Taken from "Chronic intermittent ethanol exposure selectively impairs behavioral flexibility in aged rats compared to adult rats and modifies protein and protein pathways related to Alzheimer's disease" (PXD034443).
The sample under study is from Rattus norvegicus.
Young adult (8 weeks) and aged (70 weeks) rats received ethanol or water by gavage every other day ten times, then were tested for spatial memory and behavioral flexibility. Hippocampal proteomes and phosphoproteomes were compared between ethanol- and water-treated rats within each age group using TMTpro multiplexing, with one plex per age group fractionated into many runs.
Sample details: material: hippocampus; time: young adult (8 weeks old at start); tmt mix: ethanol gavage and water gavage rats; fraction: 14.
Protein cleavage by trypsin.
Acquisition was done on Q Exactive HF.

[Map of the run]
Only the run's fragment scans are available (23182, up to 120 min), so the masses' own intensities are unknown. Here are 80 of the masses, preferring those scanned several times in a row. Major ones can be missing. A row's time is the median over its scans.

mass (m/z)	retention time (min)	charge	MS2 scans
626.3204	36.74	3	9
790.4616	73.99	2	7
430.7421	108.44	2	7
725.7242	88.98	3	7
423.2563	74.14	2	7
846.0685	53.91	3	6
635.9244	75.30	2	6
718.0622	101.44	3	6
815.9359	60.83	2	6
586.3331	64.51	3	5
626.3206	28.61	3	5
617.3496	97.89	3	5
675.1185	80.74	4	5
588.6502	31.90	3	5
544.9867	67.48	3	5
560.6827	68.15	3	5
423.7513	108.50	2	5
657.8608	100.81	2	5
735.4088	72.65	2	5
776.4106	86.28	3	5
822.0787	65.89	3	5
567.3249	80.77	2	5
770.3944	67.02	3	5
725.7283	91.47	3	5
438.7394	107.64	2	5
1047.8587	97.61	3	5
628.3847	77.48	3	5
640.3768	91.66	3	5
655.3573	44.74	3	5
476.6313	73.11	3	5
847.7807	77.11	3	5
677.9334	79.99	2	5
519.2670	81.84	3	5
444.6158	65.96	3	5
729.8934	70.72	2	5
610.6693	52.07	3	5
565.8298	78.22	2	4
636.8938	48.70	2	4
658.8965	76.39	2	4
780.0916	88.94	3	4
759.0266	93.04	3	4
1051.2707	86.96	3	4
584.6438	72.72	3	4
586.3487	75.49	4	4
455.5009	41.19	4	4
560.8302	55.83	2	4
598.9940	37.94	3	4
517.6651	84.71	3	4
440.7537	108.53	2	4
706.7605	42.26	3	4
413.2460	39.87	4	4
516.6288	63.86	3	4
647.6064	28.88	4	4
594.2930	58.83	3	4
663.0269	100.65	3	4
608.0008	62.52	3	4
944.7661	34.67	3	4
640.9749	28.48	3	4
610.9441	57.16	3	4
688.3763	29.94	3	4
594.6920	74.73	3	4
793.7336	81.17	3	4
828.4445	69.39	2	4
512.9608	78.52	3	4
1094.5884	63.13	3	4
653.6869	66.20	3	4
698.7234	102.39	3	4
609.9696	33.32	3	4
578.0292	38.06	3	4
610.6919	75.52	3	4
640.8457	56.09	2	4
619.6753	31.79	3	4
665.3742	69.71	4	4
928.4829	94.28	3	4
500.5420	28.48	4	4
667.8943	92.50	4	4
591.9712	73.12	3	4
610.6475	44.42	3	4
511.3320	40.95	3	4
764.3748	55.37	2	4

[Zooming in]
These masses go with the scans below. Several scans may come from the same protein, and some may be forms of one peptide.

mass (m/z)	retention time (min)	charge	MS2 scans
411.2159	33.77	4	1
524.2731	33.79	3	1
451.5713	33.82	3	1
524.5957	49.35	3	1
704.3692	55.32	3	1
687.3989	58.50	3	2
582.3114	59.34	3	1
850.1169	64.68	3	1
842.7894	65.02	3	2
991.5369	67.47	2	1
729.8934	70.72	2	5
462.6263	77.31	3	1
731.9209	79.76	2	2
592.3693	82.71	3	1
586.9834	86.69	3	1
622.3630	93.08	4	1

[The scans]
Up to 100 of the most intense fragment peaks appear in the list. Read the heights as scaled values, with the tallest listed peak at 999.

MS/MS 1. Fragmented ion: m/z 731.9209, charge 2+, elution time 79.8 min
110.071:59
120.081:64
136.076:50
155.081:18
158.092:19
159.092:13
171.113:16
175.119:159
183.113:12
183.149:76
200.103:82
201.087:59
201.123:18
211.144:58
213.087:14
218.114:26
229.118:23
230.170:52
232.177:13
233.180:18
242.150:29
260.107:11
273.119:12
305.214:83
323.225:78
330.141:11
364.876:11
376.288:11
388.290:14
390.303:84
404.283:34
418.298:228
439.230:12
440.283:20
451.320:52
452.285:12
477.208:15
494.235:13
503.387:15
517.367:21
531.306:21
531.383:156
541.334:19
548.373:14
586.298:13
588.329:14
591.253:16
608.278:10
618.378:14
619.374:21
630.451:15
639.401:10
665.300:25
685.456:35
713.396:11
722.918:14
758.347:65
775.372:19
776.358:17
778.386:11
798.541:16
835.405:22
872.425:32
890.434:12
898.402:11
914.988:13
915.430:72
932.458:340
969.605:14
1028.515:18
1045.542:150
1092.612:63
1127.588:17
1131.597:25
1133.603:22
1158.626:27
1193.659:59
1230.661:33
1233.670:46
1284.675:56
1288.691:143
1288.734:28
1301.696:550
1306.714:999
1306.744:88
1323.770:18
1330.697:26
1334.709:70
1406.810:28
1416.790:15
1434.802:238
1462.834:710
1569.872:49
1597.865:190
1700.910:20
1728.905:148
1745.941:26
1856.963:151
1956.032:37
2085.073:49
Match: (+304.21)-IIPGIGNFGDR (prob. 0.99)
Source protein: Uridine-cytidine kinase (Uckl1, A0A8I6GA89)
Peak annotations: parent at 1462.834; y9 at 932.458; b1 at 418.298; y1 at 175.119; b2 at 531.383; y10 at 1045.542; a1 at 390.303; tag ion at 305.214; y9-NH3 at 915.430; imm(F) at 120.081; b4 at 685.456; b10 at 1288.734; y6 at 665.300; y8 at 835.405; y1-NH3 at 158.092; y10-NH3 at 1028.515; y5-NH3 at 591.253; b5 at 798.541; a2 at 503.387; y4-NH3 at 477.208; b7 at 969.605; parent-H2O++ at 722.918; y4 at 494.235; int PGIGNF at 586.298; y2-NH3 at 273.119; int PGIGN at 439.230; y3-NH3 at 330.141; y7 at 778.386; y5 at 608.278

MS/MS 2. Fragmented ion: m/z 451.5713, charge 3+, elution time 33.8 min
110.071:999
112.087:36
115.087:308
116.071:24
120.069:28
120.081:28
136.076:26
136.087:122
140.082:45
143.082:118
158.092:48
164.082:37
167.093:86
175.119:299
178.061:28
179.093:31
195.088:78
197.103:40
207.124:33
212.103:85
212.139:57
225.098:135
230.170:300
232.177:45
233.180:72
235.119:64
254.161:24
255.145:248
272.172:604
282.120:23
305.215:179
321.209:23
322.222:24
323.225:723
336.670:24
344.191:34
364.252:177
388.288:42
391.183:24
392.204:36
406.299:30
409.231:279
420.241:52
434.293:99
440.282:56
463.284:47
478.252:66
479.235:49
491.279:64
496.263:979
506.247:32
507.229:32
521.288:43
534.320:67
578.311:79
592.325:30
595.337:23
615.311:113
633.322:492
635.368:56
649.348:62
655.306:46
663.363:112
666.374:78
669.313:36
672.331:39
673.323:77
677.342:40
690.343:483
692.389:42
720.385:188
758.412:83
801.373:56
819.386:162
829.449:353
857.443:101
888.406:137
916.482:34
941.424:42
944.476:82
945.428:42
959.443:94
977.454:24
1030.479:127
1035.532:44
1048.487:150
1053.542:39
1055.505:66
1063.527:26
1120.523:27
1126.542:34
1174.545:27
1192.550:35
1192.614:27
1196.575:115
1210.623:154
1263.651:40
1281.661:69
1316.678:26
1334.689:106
Match: (+304.21)-AASEGHSHPR (prob. 0.98)
Source protein: Protein lin-7 homolog A (Lin7a, Q9Z250) (or a close relative)
Peak annotations: imm(H) at 110.071; y4 at 496.263; y2 at 272.172; y5 at 633.322; y6 at 690.343; a6 at 829.449; y1 at 175.119; y3 at 409.231; y2-NH3 at 255.145; b5 at 720.385; tag ion at 305.215; y7 at 819.386; y8-H2O at 888.406; int HS at 225.098; y5-H2O at 615.311; b4 at 663.363; b6 at 857.443; y9-H2O at 959.443; int GH-CO at 167.093; b7 at 944.476; int GH at 195.088; y6-NH3 at 673.323; b3 at 534.320; y4-H2O at 478.252; int HP at 235.119; a4 at 635.368; y7-H2O at 801.373; y4-NH3 at 479.235; y1-NH3 at 158.092; a5 at 692.389; int HS-CO at 197.103; y6-H2O at 672.331; imm(R-NH3) at 112.087; y3-NH3 at 392.204; a7 at 916.482; int HP-CO at 207.124; b8-H2O at 1063.527; y6-H2O++ at 336.670; y9 at 977.454; y2-H2O at 254.161; int GHS at 282.120

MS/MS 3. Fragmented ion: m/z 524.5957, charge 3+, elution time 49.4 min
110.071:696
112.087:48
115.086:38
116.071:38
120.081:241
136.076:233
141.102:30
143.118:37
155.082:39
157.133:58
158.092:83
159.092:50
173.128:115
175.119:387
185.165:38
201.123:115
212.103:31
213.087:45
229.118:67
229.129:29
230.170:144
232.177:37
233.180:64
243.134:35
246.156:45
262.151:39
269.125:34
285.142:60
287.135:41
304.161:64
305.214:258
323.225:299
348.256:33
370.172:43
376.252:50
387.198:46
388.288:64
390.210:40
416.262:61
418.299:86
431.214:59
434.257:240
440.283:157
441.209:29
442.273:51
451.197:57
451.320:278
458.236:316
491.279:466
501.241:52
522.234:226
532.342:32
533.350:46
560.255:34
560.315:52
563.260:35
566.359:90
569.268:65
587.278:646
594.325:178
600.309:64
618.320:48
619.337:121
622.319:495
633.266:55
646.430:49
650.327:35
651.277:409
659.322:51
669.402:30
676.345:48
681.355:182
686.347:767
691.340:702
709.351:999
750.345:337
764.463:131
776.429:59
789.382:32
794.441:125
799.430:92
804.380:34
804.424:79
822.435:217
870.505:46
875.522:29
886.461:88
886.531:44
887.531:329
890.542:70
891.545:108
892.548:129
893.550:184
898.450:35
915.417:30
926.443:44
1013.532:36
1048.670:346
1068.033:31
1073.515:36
Match: (+304.21)-EGMSIVEAM(+15.99)ER (prob. 0.99)
Source protein: Peptidyl-prolyl cis-trans isomerase A (Ppia, P10111)
Peak annotations: b4 at 709.351; y6-CH4SO at 686.347; b4-H2O at 691.340; y5-CH4SO at 587.278; b3 at 622.319; b2 at 491.279; y5 at 651.277; y1 at 175.119; y6 at 750.345; y4-CH4SO at 458.236; tag ion at 305.214; b1 at 434.257; y4 at 522.234; b5 at 822.435; a4 at 681.355; a3 at 594.325; a5 at 794.441; y7-CH4SO at 799.430; y8-CH4SO at 886.461; y1-NH3 at 158.092; b5-H2O at 804.424; y2 at 304.161; y3 at 451.197; y5-H2O at 633.266; imm(R-NH3) at 112.087; y3-CH4SO at 387.198; y2-NH3 at 287.135

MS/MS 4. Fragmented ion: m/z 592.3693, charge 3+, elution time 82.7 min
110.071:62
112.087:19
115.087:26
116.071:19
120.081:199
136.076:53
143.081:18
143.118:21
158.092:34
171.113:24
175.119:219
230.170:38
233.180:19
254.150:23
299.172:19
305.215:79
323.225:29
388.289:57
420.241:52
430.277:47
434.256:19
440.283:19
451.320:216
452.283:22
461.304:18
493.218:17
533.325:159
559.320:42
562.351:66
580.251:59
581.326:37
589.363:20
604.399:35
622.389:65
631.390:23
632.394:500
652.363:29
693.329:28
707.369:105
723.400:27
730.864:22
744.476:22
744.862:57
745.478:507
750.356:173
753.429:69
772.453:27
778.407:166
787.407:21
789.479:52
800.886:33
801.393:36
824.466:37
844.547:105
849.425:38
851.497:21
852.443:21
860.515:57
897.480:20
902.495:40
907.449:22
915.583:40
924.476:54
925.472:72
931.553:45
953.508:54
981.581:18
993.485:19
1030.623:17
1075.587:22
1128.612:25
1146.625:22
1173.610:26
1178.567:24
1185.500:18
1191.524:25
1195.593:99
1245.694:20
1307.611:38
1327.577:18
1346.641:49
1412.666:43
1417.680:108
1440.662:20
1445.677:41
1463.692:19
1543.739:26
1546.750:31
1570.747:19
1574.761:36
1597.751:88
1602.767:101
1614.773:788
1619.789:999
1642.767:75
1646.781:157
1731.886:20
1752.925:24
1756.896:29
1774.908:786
Match: (+304.21)-DLVIVAAN(-17.03)LQK(+304.21) (prob. 0.45); else (+304.21)-DLVIVAANLQ(-17.03)K(+304.21) (prob. 0.25)
Too few site-determining ions to place the modification firmly.
Source protein: Serine/threonine-protein kinase OSR1 (Oxsr1, A0A8I5ZNK2), if the peptide is right
Peak annotations (first sequence): b4 at 745.478; b3 at 632.394; y1 at 451.320; b2 at 533.325; b5 at 844.547; tag ion at 305.215; y2-NH3 at 562.351; y5 at 860.515; y4 at 789.479; b1 at 420.241; y6 at 931.553; b6 at 915.583; a3 at 604.399; y4-NH3 at 772.453; y7 at 1030.623

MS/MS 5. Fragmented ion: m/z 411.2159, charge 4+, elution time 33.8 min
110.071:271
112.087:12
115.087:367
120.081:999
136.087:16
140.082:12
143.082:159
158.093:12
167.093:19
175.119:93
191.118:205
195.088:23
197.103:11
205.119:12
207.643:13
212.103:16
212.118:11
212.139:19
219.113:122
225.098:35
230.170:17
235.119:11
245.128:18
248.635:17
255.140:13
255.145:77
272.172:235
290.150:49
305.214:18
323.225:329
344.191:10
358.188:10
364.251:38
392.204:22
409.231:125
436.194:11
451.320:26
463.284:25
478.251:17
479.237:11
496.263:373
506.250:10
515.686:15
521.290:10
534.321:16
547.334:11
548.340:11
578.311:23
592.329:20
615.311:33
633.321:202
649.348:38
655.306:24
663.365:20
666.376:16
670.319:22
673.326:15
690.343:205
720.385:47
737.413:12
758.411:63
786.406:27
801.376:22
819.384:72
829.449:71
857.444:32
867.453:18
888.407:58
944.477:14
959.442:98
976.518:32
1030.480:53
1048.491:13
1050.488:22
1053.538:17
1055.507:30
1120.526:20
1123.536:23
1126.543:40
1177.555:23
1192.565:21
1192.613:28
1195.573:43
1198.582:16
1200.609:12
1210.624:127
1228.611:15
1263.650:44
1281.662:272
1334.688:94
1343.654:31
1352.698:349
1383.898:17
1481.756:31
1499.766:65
Relative to scan 2, this peptide measures about 289.14 Da heavier. The peaks in common include scan 2's y1, y2, y3, y4, y5, y6 and y7.
Match: (+304.21)-AAFAASEGHSHPR (prob. 0.99)
Source protein: Protein lin-7 homolog A (Lin7a, Q9Z250) (or a close relative)
Peak annotations: imm(F) at 120.081; y4 at 496.263; int AA-CO at 115.087; imm(H) at 110.071; y2 at 272.172; y6 at 690.343; int AF-CO at 191.118; y5 at 633.321; int AA at 143.082; y3 at 409.231; int AF at 219.113; y9-H2O at 959.442; y1 at 175.119; y2-NH3 at 255.145; y7 at 819.384; y8-H2O at 888.407; y10-H2O at 1030.480; int AFA at 290.150; int HS at 225.098; y5-H2O at 615.311; y11-H2O at 1177.555; int GH at 195.088; y7-H2O at 801.376; y3-NH3 at 392.204; int GH-CO at 167.093; tag ion at 305.214; y4++ at 248.635; y4-H2O at 478.251; y10 at 1048.491; imm(R-NH3) at 112.087; y1-NH3 at 158.093; y3++ at 205.119; int HP at 235.119; int HS-CO at 197.103; y4-NH3 at 479.237

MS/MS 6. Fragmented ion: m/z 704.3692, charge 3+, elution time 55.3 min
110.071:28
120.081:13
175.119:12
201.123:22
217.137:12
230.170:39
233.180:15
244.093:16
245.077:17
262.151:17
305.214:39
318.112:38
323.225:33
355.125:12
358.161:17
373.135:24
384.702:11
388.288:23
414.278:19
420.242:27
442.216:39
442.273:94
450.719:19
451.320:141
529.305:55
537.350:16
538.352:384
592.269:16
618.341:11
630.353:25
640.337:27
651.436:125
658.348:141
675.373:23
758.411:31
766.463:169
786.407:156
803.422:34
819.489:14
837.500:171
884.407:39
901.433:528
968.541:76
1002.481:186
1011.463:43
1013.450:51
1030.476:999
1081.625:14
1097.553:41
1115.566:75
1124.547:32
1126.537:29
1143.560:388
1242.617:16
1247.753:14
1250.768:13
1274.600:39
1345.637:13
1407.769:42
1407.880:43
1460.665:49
Match: (+304.21)-HSEQDELMADISK(+304.21) (prob. 0.99)
Source protein: Melanoma inhibitory activity protein 2 (Mia2, A0A8I5ZSK4)
Peak annotations: b6 at 1030.476; b5 at 901.433; b7 at 1143.560; y2 at 538.352; a6 at 1002.481; y5 at 837.500; y4 at 766.463; b4 at 786.407; b3 at 658.348; y1 at 451.320; y3 at 651.436; b1 at 442.273; y6 at 968.541; a7 at 1115.566; b2 at 529.305; b6-NH3 at 1013.450; b10 at 1460.665; b5-H2O++ at 442.216; tag ion at 305.214; b8 at 1274.600; b5-NH3 at 884.407; int MAD at 318.112; a4 at 758.411; b7-NH3 at 1126.537; imm(H) at 110.071; b3-H2O at 640.337; a3 at 630.353; int EQD at 373.135; int IS at 201.123; a1 at 414.278; int DE at 245.077; int DEL at 358.161; int QD at 244.093; y5-H2O at 819.489; y7 at 1081.625; b9 at 1345.637; int EQD-H2O at 355.125; b4-H2O++ at 384.702

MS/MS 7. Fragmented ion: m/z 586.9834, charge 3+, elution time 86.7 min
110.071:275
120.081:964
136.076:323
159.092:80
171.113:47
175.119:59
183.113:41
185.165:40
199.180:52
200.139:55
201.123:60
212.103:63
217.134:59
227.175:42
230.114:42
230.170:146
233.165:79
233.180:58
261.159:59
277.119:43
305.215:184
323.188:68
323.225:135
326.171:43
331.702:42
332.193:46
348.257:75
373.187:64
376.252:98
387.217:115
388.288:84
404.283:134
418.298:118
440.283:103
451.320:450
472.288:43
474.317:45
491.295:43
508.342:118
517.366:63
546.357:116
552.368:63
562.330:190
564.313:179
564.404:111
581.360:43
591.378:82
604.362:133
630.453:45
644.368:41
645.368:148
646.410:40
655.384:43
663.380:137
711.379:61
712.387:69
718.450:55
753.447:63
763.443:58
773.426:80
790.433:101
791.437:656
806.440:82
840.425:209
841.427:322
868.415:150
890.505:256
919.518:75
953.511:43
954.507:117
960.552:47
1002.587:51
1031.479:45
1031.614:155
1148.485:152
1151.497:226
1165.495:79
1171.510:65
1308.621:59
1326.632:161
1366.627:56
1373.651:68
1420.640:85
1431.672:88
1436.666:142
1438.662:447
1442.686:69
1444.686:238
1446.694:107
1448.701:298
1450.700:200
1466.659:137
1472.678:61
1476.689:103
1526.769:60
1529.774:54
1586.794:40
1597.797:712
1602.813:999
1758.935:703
Match: (+304.21)-VC(+57.02)FELFADK(+304.21) plus a sodium ion in place of a proton (+21.982 Da), site not determined (prob. 0.70)
Source protein: Peptidyl-prolyl cis-trans isomerase A (Ppia, P10111), if the peptide is right
Peak annotations: imm(F) at 120.081; parent at 1758.935; y1 at 451.320; b4 at 840.425; tag ion at 305.215; b2 at 564.313; b1 at 404.283; y4 at 806.440; y5 at 919.518; b3 at 711.379; b8 at 1308.621; b5 at 953.511

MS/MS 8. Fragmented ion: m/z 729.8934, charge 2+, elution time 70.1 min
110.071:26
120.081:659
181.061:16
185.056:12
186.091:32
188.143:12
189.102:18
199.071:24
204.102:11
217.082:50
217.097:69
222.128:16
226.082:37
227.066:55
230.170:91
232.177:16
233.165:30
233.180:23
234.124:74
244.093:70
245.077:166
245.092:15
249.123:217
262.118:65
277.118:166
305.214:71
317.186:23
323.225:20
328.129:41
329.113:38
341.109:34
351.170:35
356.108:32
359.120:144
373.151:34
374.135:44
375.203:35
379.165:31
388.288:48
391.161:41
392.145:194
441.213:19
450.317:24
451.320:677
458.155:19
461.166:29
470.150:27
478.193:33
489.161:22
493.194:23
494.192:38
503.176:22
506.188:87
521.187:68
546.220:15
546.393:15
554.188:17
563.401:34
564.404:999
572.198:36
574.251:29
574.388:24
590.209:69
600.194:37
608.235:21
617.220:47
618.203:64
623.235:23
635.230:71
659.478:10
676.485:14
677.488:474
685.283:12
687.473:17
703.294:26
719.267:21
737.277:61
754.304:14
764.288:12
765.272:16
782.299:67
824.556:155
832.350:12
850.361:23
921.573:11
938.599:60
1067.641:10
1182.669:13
Match: FEDENFILK(+304.21) (prob. 0.99)
Source protein: Peptidyl-prolyl cis-trans isomerase A (Ppia, P10111)
Peak annotations: y2 at 564.404; y1 at 451.320; imm(F) at 120.081; y3 at 677.488; a2 at 249.123; b3 at 392.145; b2 at 277.118; int ED at 245.077; y4 at 824.556; int DEN at 359.120; int DENF at 506.188; int NF-CO at 234.124; b5 at 635.230; tag ion at 305.214; int EN at 244.093; b4 at 521.187; b6 at 782.299; int NF at 262.118; b5-NH3 at 618.203; y5 at 938.599; int ED-H2O at 227.066; int ED-CO at 217.082; b5-H2O at 617.220; b3-H2O at 374.135; int ENF at 391.161; int EN-H2O at 226.082; int NFI at 375.203; int DEN-H2O at 341.109; int ENF-H2O at 373.151; a4 at 493.194; b4-H2O at 503.176; b6-NH3 at 765.272; y2-H2O at 546.393; a6 at 754.304; y7 at 1182.669; b6-H2O at 764.288; y5-NH3 at 921.573; y3-H2O at 659.478; y6 at 1067.641

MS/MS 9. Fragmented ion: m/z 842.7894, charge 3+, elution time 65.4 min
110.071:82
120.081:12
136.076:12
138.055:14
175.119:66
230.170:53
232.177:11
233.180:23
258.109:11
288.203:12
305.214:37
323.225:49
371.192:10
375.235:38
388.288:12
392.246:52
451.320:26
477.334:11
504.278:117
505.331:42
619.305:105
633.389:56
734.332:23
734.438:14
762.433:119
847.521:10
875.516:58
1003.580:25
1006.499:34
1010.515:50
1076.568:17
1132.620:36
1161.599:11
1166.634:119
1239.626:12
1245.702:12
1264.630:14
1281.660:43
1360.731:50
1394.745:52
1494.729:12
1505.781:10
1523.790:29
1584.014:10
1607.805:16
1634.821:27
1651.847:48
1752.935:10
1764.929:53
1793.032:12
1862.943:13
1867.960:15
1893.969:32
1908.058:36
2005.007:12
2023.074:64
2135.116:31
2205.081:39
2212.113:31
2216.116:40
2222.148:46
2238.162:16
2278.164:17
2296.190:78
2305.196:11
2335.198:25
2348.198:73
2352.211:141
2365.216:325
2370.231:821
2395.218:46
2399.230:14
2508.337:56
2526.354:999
Match: (+304.21)-SIQEIQELDK(+304.21)DDESLR (prob. 0.99)
Source protein: Rho GDP-dissociation inhibitor 1 (Arhgdia, Q5XI73)
Peak annotations: parent at 2526.354; y7 at 1166.634; b4 at 762.433; y4 at 504.278; y5 at 619.305; y1 at 175.119; b12 at 2023.074; b5 at 875.516; b3 at 633.389; y12 at 1764.929; b1 at 392.246; y9 at 1394.745; b9 at 1360.731; y11 at 1651.847; b14-NH3 at 2222.148; y8 at 1281.660; b2 at 505.331; y3 at 375.235; tag ion at 305.214; b11 at 1908.058; b7 at 1132.620; y13 at 1893.969; y15 at 2135.116; y10 at 1523.790; y11-NH3 at 1634.821; b6 at 1003.580; b15-NH3 at 2335.198; y6 at 734.332; b13++ at 1076.568; a4 at 734.438; y8-NH3 at 1264.630; b10 at 1793.032; y14-NH3 at 2005.007; b8 at 1245.702; y2 at 288.203; a2 at 477.334; y10-H2O at 1505.781; a5 at 847.521; int IQE at 371.192

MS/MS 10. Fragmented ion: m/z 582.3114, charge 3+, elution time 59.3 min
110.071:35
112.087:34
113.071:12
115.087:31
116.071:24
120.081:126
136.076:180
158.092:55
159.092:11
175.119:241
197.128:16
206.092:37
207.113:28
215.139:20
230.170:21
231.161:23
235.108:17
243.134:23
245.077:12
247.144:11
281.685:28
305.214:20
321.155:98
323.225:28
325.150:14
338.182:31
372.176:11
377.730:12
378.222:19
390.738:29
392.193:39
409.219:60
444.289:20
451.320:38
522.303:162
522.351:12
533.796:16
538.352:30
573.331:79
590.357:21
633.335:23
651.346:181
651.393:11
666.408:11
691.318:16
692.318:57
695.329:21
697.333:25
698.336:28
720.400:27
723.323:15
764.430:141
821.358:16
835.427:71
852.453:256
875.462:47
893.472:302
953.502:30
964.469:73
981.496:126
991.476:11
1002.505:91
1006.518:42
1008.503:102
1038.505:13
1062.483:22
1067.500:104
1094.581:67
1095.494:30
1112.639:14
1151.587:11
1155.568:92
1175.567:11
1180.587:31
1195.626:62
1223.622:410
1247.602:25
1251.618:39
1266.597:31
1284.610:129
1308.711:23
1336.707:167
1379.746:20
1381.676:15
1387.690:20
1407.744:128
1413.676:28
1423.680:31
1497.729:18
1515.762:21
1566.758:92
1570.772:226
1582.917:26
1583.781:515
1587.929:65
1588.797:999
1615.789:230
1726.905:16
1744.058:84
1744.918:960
Match: (+304.21)-REFDEIELAYR (prob. 0.99)
Source protein: Glutamate receptor ionotropic, NMDA 2B (Grin2b, Q00960)
Peak annotations: parent at 1744.918; b7 at 1223.622; y7 at 893.472; b4 at 852.453; y1 at 175.119; y5 at 651.346; imm(Y) at 136.076; b8 at 1336.707; y4 at 522.303; y6 at 764.430; y10 at 1284.610; b9 at 1407.744; imm(F) at 120.081; b5 at 981.496; y8 at 1008.503; y2-NH3 at 321.155; y9 at 1155.568; b2-NH3 at 573.331; b5-NH3 at 964.469; b4-NH3 at 835.427; b6 at 1094.581; a7 at 1195.626; y3 at 409.219; y1-NH3 at 158.092; y7-H2O at 875.462; y3-NH3 at 392.193; imm(R-NH3) at 112.087; y10-H2O at 1266.597; y2 at 338.182; a5 at 953.502; int AY-CO at 207.113; b3-NH3 at 720.400; y5-H2O at 633.335; b1++ at 231.161; int EI at 243.134; a8 at 1308.711; b2 at 590.357; a9 at 1379.746; int EI-CO at 215.139; tag ion at 305.214; int AY at 235.108; int DE at 245.077; y8-NH3 at 991.476; int EIE at 372.176

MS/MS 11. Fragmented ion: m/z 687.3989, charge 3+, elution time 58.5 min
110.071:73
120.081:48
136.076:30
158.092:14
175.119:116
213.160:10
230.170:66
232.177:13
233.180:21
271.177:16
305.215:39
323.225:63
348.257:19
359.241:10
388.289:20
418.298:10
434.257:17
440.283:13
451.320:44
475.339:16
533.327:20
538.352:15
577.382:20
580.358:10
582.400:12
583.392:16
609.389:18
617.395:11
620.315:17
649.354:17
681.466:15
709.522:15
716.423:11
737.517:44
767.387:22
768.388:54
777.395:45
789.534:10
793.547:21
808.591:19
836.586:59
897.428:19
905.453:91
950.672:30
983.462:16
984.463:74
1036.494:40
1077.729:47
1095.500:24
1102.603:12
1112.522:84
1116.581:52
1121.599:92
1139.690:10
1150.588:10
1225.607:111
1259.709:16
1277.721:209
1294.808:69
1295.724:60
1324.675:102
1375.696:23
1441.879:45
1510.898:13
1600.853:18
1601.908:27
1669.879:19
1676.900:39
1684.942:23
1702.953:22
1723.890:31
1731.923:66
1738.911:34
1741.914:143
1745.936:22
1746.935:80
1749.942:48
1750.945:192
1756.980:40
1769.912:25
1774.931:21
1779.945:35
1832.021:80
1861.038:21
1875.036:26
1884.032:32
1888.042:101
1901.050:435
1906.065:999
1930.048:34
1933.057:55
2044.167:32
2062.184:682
Match: (+304.21)-K(+304.21)VLQSEFC(+57.02)TAIR (prob. 0.90)
Source protein: Protein lin-7 homolog A (Lin7a, Q9Z250)
Peak annotations: y1 at 175.119; b2 at 836.586; imm(F) at 120.081; b4 at 1077.729; b1 at 737.517; tag ion at 305.215; y6 at 767.387; a2 at 808.591; y5 at 620.315; b3++ at 475.339; y2-NH3 at 271.177; y8 at 983.462; a1 at 709.522; y1-NH3 at 158.092; y3 at 359.241

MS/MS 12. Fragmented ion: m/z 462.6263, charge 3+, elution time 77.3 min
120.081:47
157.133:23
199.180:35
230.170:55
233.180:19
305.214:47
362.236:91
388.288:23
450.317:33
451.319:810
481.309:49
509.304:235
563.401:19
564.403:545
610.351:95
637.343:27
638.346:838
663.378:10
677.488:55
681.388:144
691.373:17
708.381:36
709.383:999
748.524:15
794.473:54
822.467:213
Match: (+304.21)-GFEALLK(+304.21) (prob. 0.99)
Source protein: Tyrosine-protein kinase (Jak1, A6JRN2)
Peak annotations: b4 at 709.383; b3 at 638.346; y1 at 451.319; y2 at 564.403; b2 at 509.304; b5 at 822.467; a4 at 681.388; a3 at 610.351; b1 at 362.236; y3 at 677.488; a5 at 794.473; a2 at 481.309; tag ion at 305.214; imm(F) at 120.081; b4-H2O at 691.373; y4 at 748.524

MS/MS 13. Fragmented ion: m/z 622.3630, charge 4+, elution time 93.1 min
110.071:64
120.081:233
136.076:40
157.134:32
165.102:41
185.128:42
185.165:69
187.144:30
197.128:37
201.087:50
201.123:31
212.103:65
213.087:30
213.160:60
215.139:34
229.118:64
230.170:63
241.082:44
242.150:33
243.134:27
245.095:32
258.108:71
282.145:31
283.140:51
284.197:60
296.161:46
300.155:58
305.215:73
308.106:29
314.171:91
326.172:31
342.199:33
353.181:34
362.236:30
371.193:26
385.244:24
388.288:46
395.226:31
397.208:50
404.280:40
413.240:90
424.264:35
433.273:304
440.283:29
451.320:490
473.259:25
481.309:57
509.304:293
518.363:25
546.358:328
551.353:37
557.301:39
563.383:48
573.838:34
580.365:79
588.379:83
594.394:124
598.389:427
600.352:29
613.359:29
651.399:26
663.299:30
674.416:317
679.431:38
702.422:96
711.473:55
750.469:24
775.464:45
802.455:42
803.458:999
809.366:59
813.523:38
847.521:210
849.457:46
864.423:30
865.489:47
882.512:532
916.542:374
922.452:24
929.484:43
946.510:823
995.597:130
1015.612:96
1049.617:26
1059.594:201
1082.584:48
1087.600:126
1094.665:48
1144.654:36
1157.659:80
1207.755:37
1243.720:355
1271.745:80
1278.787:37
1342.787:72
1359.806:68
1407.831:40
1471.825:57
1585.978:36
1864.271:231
Match: (+304.21)-QIQELVEAIVLPM(+15.99)NHK(+304.21) (prob. 0.99)
Source protein: 26S proteasome regulatory subunit 6A (Psmc3, Q63569)
Peak annotations: b4 at 803.458; y5 at 946.510; y5-CH4SO at 882.512; y1 at 451.320; b5 at 916.542; parent++ at 1243.720; b2 at 546.358; b3 at 674.416; b1 at 433.273; y6 at 1059.594; y6-CH4SO at 995.597; y3 at 702.422; b6 at 1015.612; int EAI at 314.171; int LVEA at 413.240; y2 at 588.379; y8 at 1271.745; tag ion at 305.215; y9 at 1342.787; int QE at 258.108; int LV-CO at 185.165; int VE at 229.118; imm(H) at 110.071; int AIV at 284.197; int LV at 213.160; int VEA at 300.155; y10 at 1471.825; int EA at 201.087; y7-CH4SO at 1094.665; y4 at 849.457; int EAI-H2O at 296.161; a4 at 775.464; y5-NH3 at 929.484; int AI at 185.128; y10-CH4SO at 1407.831; y9-CH4SO at 1278.787; y8-CH4SO at 1207.755; b7 at 1144.654; int IQE-H2O at 353.181; int EL-CO at 215.139; int IQ at 242.150; int AI-CO at 157.134; int PM(+15.99) at 245.095; int VEA-H2O at 282.145; int VE-CO at 201.123; int EL at 243.134; int IQE at 371.193; a2 at 518.363

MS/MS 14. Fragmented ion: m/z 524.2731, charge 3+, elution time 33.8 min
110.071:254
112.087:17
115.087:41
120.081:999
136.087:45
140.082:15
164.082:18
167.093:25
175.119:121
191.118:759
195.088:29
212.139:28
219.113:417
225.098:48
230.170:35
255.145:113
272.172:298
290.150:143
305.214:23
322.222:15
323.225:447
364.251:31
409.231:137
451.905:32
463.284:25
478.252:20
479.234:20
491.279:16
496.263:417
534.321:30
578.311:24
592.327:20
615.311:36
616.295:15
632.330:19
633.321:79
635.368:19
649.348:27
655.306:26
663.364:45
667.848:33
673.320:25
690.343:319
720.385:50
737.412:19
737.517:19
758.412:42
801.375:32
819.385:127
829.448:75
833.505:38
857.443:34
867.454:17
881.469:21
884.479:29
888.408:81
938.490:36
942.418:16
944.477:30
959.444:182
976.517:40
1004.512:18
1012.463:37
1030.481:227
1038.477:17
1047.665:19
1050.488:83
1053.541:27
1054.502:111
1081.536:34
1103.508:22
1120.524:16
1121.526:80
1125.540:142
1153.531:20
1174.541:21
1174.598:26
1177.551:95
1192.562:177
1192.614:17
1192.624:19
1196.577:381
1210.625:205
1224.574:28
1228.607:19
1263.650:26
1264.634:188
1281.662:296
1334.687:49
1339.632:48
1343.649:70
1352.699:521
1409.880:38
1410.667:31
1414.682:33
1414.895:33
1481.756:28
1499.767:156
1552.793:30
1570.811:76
Compared with scan 5, this peptide measures about 71.04 Da lighter. Recurring here: that scan's y1, y2, y3, y4, y5, y6 and y7.
Match: (+304.21)-AFAASEGHSHPR (prob. 0.99)
Source protein: Protein lin-7 homolog A (Lin7a, Q9Z250) (or a close relative)
Peak annotations: imm(F) at 120.081; y4 at 496.263; y6 at 690.343; y2 at 272.172; imm(H) at 110.071; y10-H2O at 1030.481; y9-H2O at 959.444; int FAA at 290.150; y3 at 409.231; y7 at 819.385; y1 at 175.119; y2-NH3 at 255.145; y11-H2O at 1177.551; y8-H2O at 888.408; y5 at 633.321; parent at 1570.811; y5-H2O at 615.311; b7 at 938.490; y7-H2O at 801.375; y6-NH3 at 673.320; tag ion at 305.214; b6 at 881.469; y4-H2O at 478.252; y4-NH3 at 479.234; imm(R-NH3) at 112.087; y5-NH3 at 616.295

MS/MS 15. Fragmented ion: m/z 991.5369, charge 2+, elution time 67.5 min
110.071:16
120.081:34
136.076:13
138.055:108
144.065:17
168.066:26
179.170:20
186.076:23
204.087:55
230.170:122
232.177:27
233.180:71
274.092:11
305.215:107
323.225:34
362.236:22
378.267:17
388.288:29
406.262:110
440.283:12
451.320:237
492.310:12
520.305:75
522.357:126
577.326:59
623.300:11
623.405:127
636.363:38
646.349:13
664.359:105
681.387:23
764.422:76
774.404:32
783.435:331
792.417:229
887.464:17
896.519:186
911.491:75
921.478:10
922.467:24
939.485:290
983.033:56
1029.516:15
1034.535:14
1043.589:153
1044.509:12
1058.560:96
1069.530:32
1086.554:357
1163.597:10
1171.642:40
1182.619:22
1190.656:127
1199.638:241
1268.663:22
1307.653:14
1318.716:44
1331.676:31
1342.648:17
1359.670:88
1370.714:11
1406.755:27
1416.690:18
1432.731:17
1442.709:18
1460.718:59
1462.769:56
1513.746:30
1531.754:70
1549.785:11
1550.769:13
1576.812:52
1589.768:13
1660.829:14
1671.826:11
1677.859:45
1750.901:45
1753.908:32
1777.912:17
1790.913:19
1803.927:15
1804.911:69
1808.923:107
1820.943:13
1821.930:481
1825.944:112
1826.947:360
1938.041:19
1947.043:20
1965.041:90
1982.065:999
Match: (+304.21)-TNGSQFFIC(+57.02)TAK(+304.21) (prob. 0.99)
Source protein: Peptidyl-prolyl cis-trans isomerase A (Ppia, P10111)
Peak annotations: parent at 1982.065; b7 at 1086.554; y4 at 783.435; b6 at 939.485; b8 at 1199.638; y1 at 451.320; b5 at 792.417; y5 at 896.519; y6 at 1043.589; y3 at 623.405; y7 at 1190.656; y2 at 522.357; b1 at 406.262; tag ion at 305.215; b4 at 664.359; a7 at 1058.560; b9 at 1359.670; a5 at 764.422; b2 at 520.305; a6 at 911.491; b11 at 1531.754; b3 at 577.326; b10 at 1460.718; y10 at 1462.769; y11 at 1576.812; y8 at 1318.716; a8 at 1171.642; a4 at 636.363; imm(F) at 120.081; b7-NH3 at 1069.530; b5-H2O at 774.404; a9 at 1331.676; b11-H2O at 1513.746; b6-NH3 at 922.467; b8-NH3 at 1182.619; b10-H2O at 1442.709; b9-NH3 at 1342.648; a10 at 1432.731; a1 at 378.267; b4-H2O at 646.349; a2 at 492.310; b6-H2O at 921.478

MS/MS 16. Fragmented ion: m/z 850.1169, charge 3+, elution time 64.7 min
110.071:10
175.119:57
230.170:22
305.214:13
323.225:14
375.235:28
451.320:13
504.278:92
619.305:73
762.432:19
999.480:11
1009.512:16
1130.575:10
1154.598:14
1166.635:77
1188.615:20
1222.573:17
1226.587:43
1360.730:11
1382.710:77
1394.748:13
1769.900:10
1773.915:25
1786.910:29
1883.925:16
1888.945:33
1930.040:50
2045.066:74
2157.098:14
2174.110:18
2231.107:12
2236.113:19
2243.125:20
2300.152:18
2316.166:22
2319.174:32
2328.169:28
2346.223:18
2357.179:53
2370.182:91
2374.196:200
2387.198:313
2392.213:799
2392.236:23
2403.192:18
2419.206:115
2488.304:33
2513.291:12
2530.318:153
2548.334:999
Compared with scan 9, the neutral mass is about 21.98 Da heavier. The peaks in common include scan 9's b4, y1, y3, y4, y5, y7 and y9. Moved by the same mass: that scan's b7 to 1154.598, b9 to 1382.710, b11 to 1930.040, b12 to 2045.066, y12 to 1786.910.
Match: (+304.21)-SIQEIQELDK(+304.21)DDESLR plus a sodium ion in place of a proton (+21.982 Da), site not determined (prob. 0.90)
Source protein: Rho GDP-dissociation inhibitor 1 (Arhgdia, Q5XI73)
Peak annotations: parent at 2548.334; y4 at 504.278; y7 at 1166.635; b9 at 1382.710; b12 at 2045.066; y5 at 619.305; y1 at 175.119; b15-NH3 at 2357.179; b11 at 1930.040; y12 at 1786.910; y3 at 375.235; b14-H2O at 2243.125; b4 at 762.432; b13 at 2174.110; b7 at 1154.598; y15 at 2157.098; tag ion at 305.214; y9 at 1394.748; y12-NH3 at 1769.900

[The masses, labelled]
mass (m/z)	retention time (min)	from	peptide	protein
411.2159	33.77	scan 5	(+304.21)-AAFAASEGHSHPR	Lin7a (or a close relative)
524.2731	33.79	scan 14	(+304.21)-AFAASEGHSHPR	Lin7a (or a close relative)
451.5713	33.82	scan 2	(+304.21)-AASEGHSHPR	Lin7a (or a close relative)
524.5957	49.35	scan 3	(+304.21)-EGMSIVEAM(+15.99)ER	Ppia
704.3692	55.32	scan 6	(+304.21)-HSEQDELMADISK(+304.21)	Mia2
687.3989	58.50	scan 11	(+304.21)-K(+304.21)VLQSEFC(+57.02)TAIR	Lin7a
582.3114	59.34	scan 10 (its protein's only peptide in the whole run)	(+304.21)-REFDEIELAYR	Grin2b (rests on one peptide)
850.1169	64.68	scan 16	(+304.21)-SIQEIQELDK(+304.21)DDESLR + a sodium ion in place of a proton (+21.982 Da) (site open)	Arhgdia
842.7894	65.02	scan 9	(+304.21)-SIQEIQELDK(+304.21)DDESLR	Arhgdia
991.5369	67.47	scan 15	(+304.21)-TNGSQFFIC(+57.02)TAK(+304.21)	Ppia
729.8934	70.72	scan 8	FEDENFILK(+304.21)	Ppia
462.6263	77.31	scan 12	(+304.21)-GFEALLK(+304.21)	Jak1
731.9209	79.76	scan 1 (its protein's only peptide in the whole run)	(+304.21)-IIPGIGNFGDR	Uckl1 (rests on one peptide)
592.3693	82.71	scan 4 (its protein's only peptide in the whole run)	(+304.21)-DLVIVAAN(-17.03)LQK(+304.21) (only a guess)	Oxsr1, if the peptide is right (rests on one peptide)
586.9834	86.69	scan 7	(+304.21)-VC(+57.02)FELFADK(+304.21), carrying a sodium ion in place of a proton (+21.982 Da) at an undetermined site (uncertain)	Ppia, if the peptide is right
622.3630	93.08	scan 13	(+304.21)-QIQELVEAIVLPM(+15.99)NHK(+304.21)	Psmc3

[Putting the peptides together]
- Scans 2, 5, 11 and 14: 4 peptides of Protein lin-7 homolog A (Lin7a, Q9Z250). These scans cover residues 55-66 and 95-107 of its 232 residues. 3 of the peptides could also come from a close relative.
- Scans 3, 8 and 15: 3 peptides of Peptidyl-prolyl cis-trans isomerase A (Ppia, P10111). These scans cover residues 83-91, 107-118 and 134-144 of its 164 residues. Scan 7 may belong here too.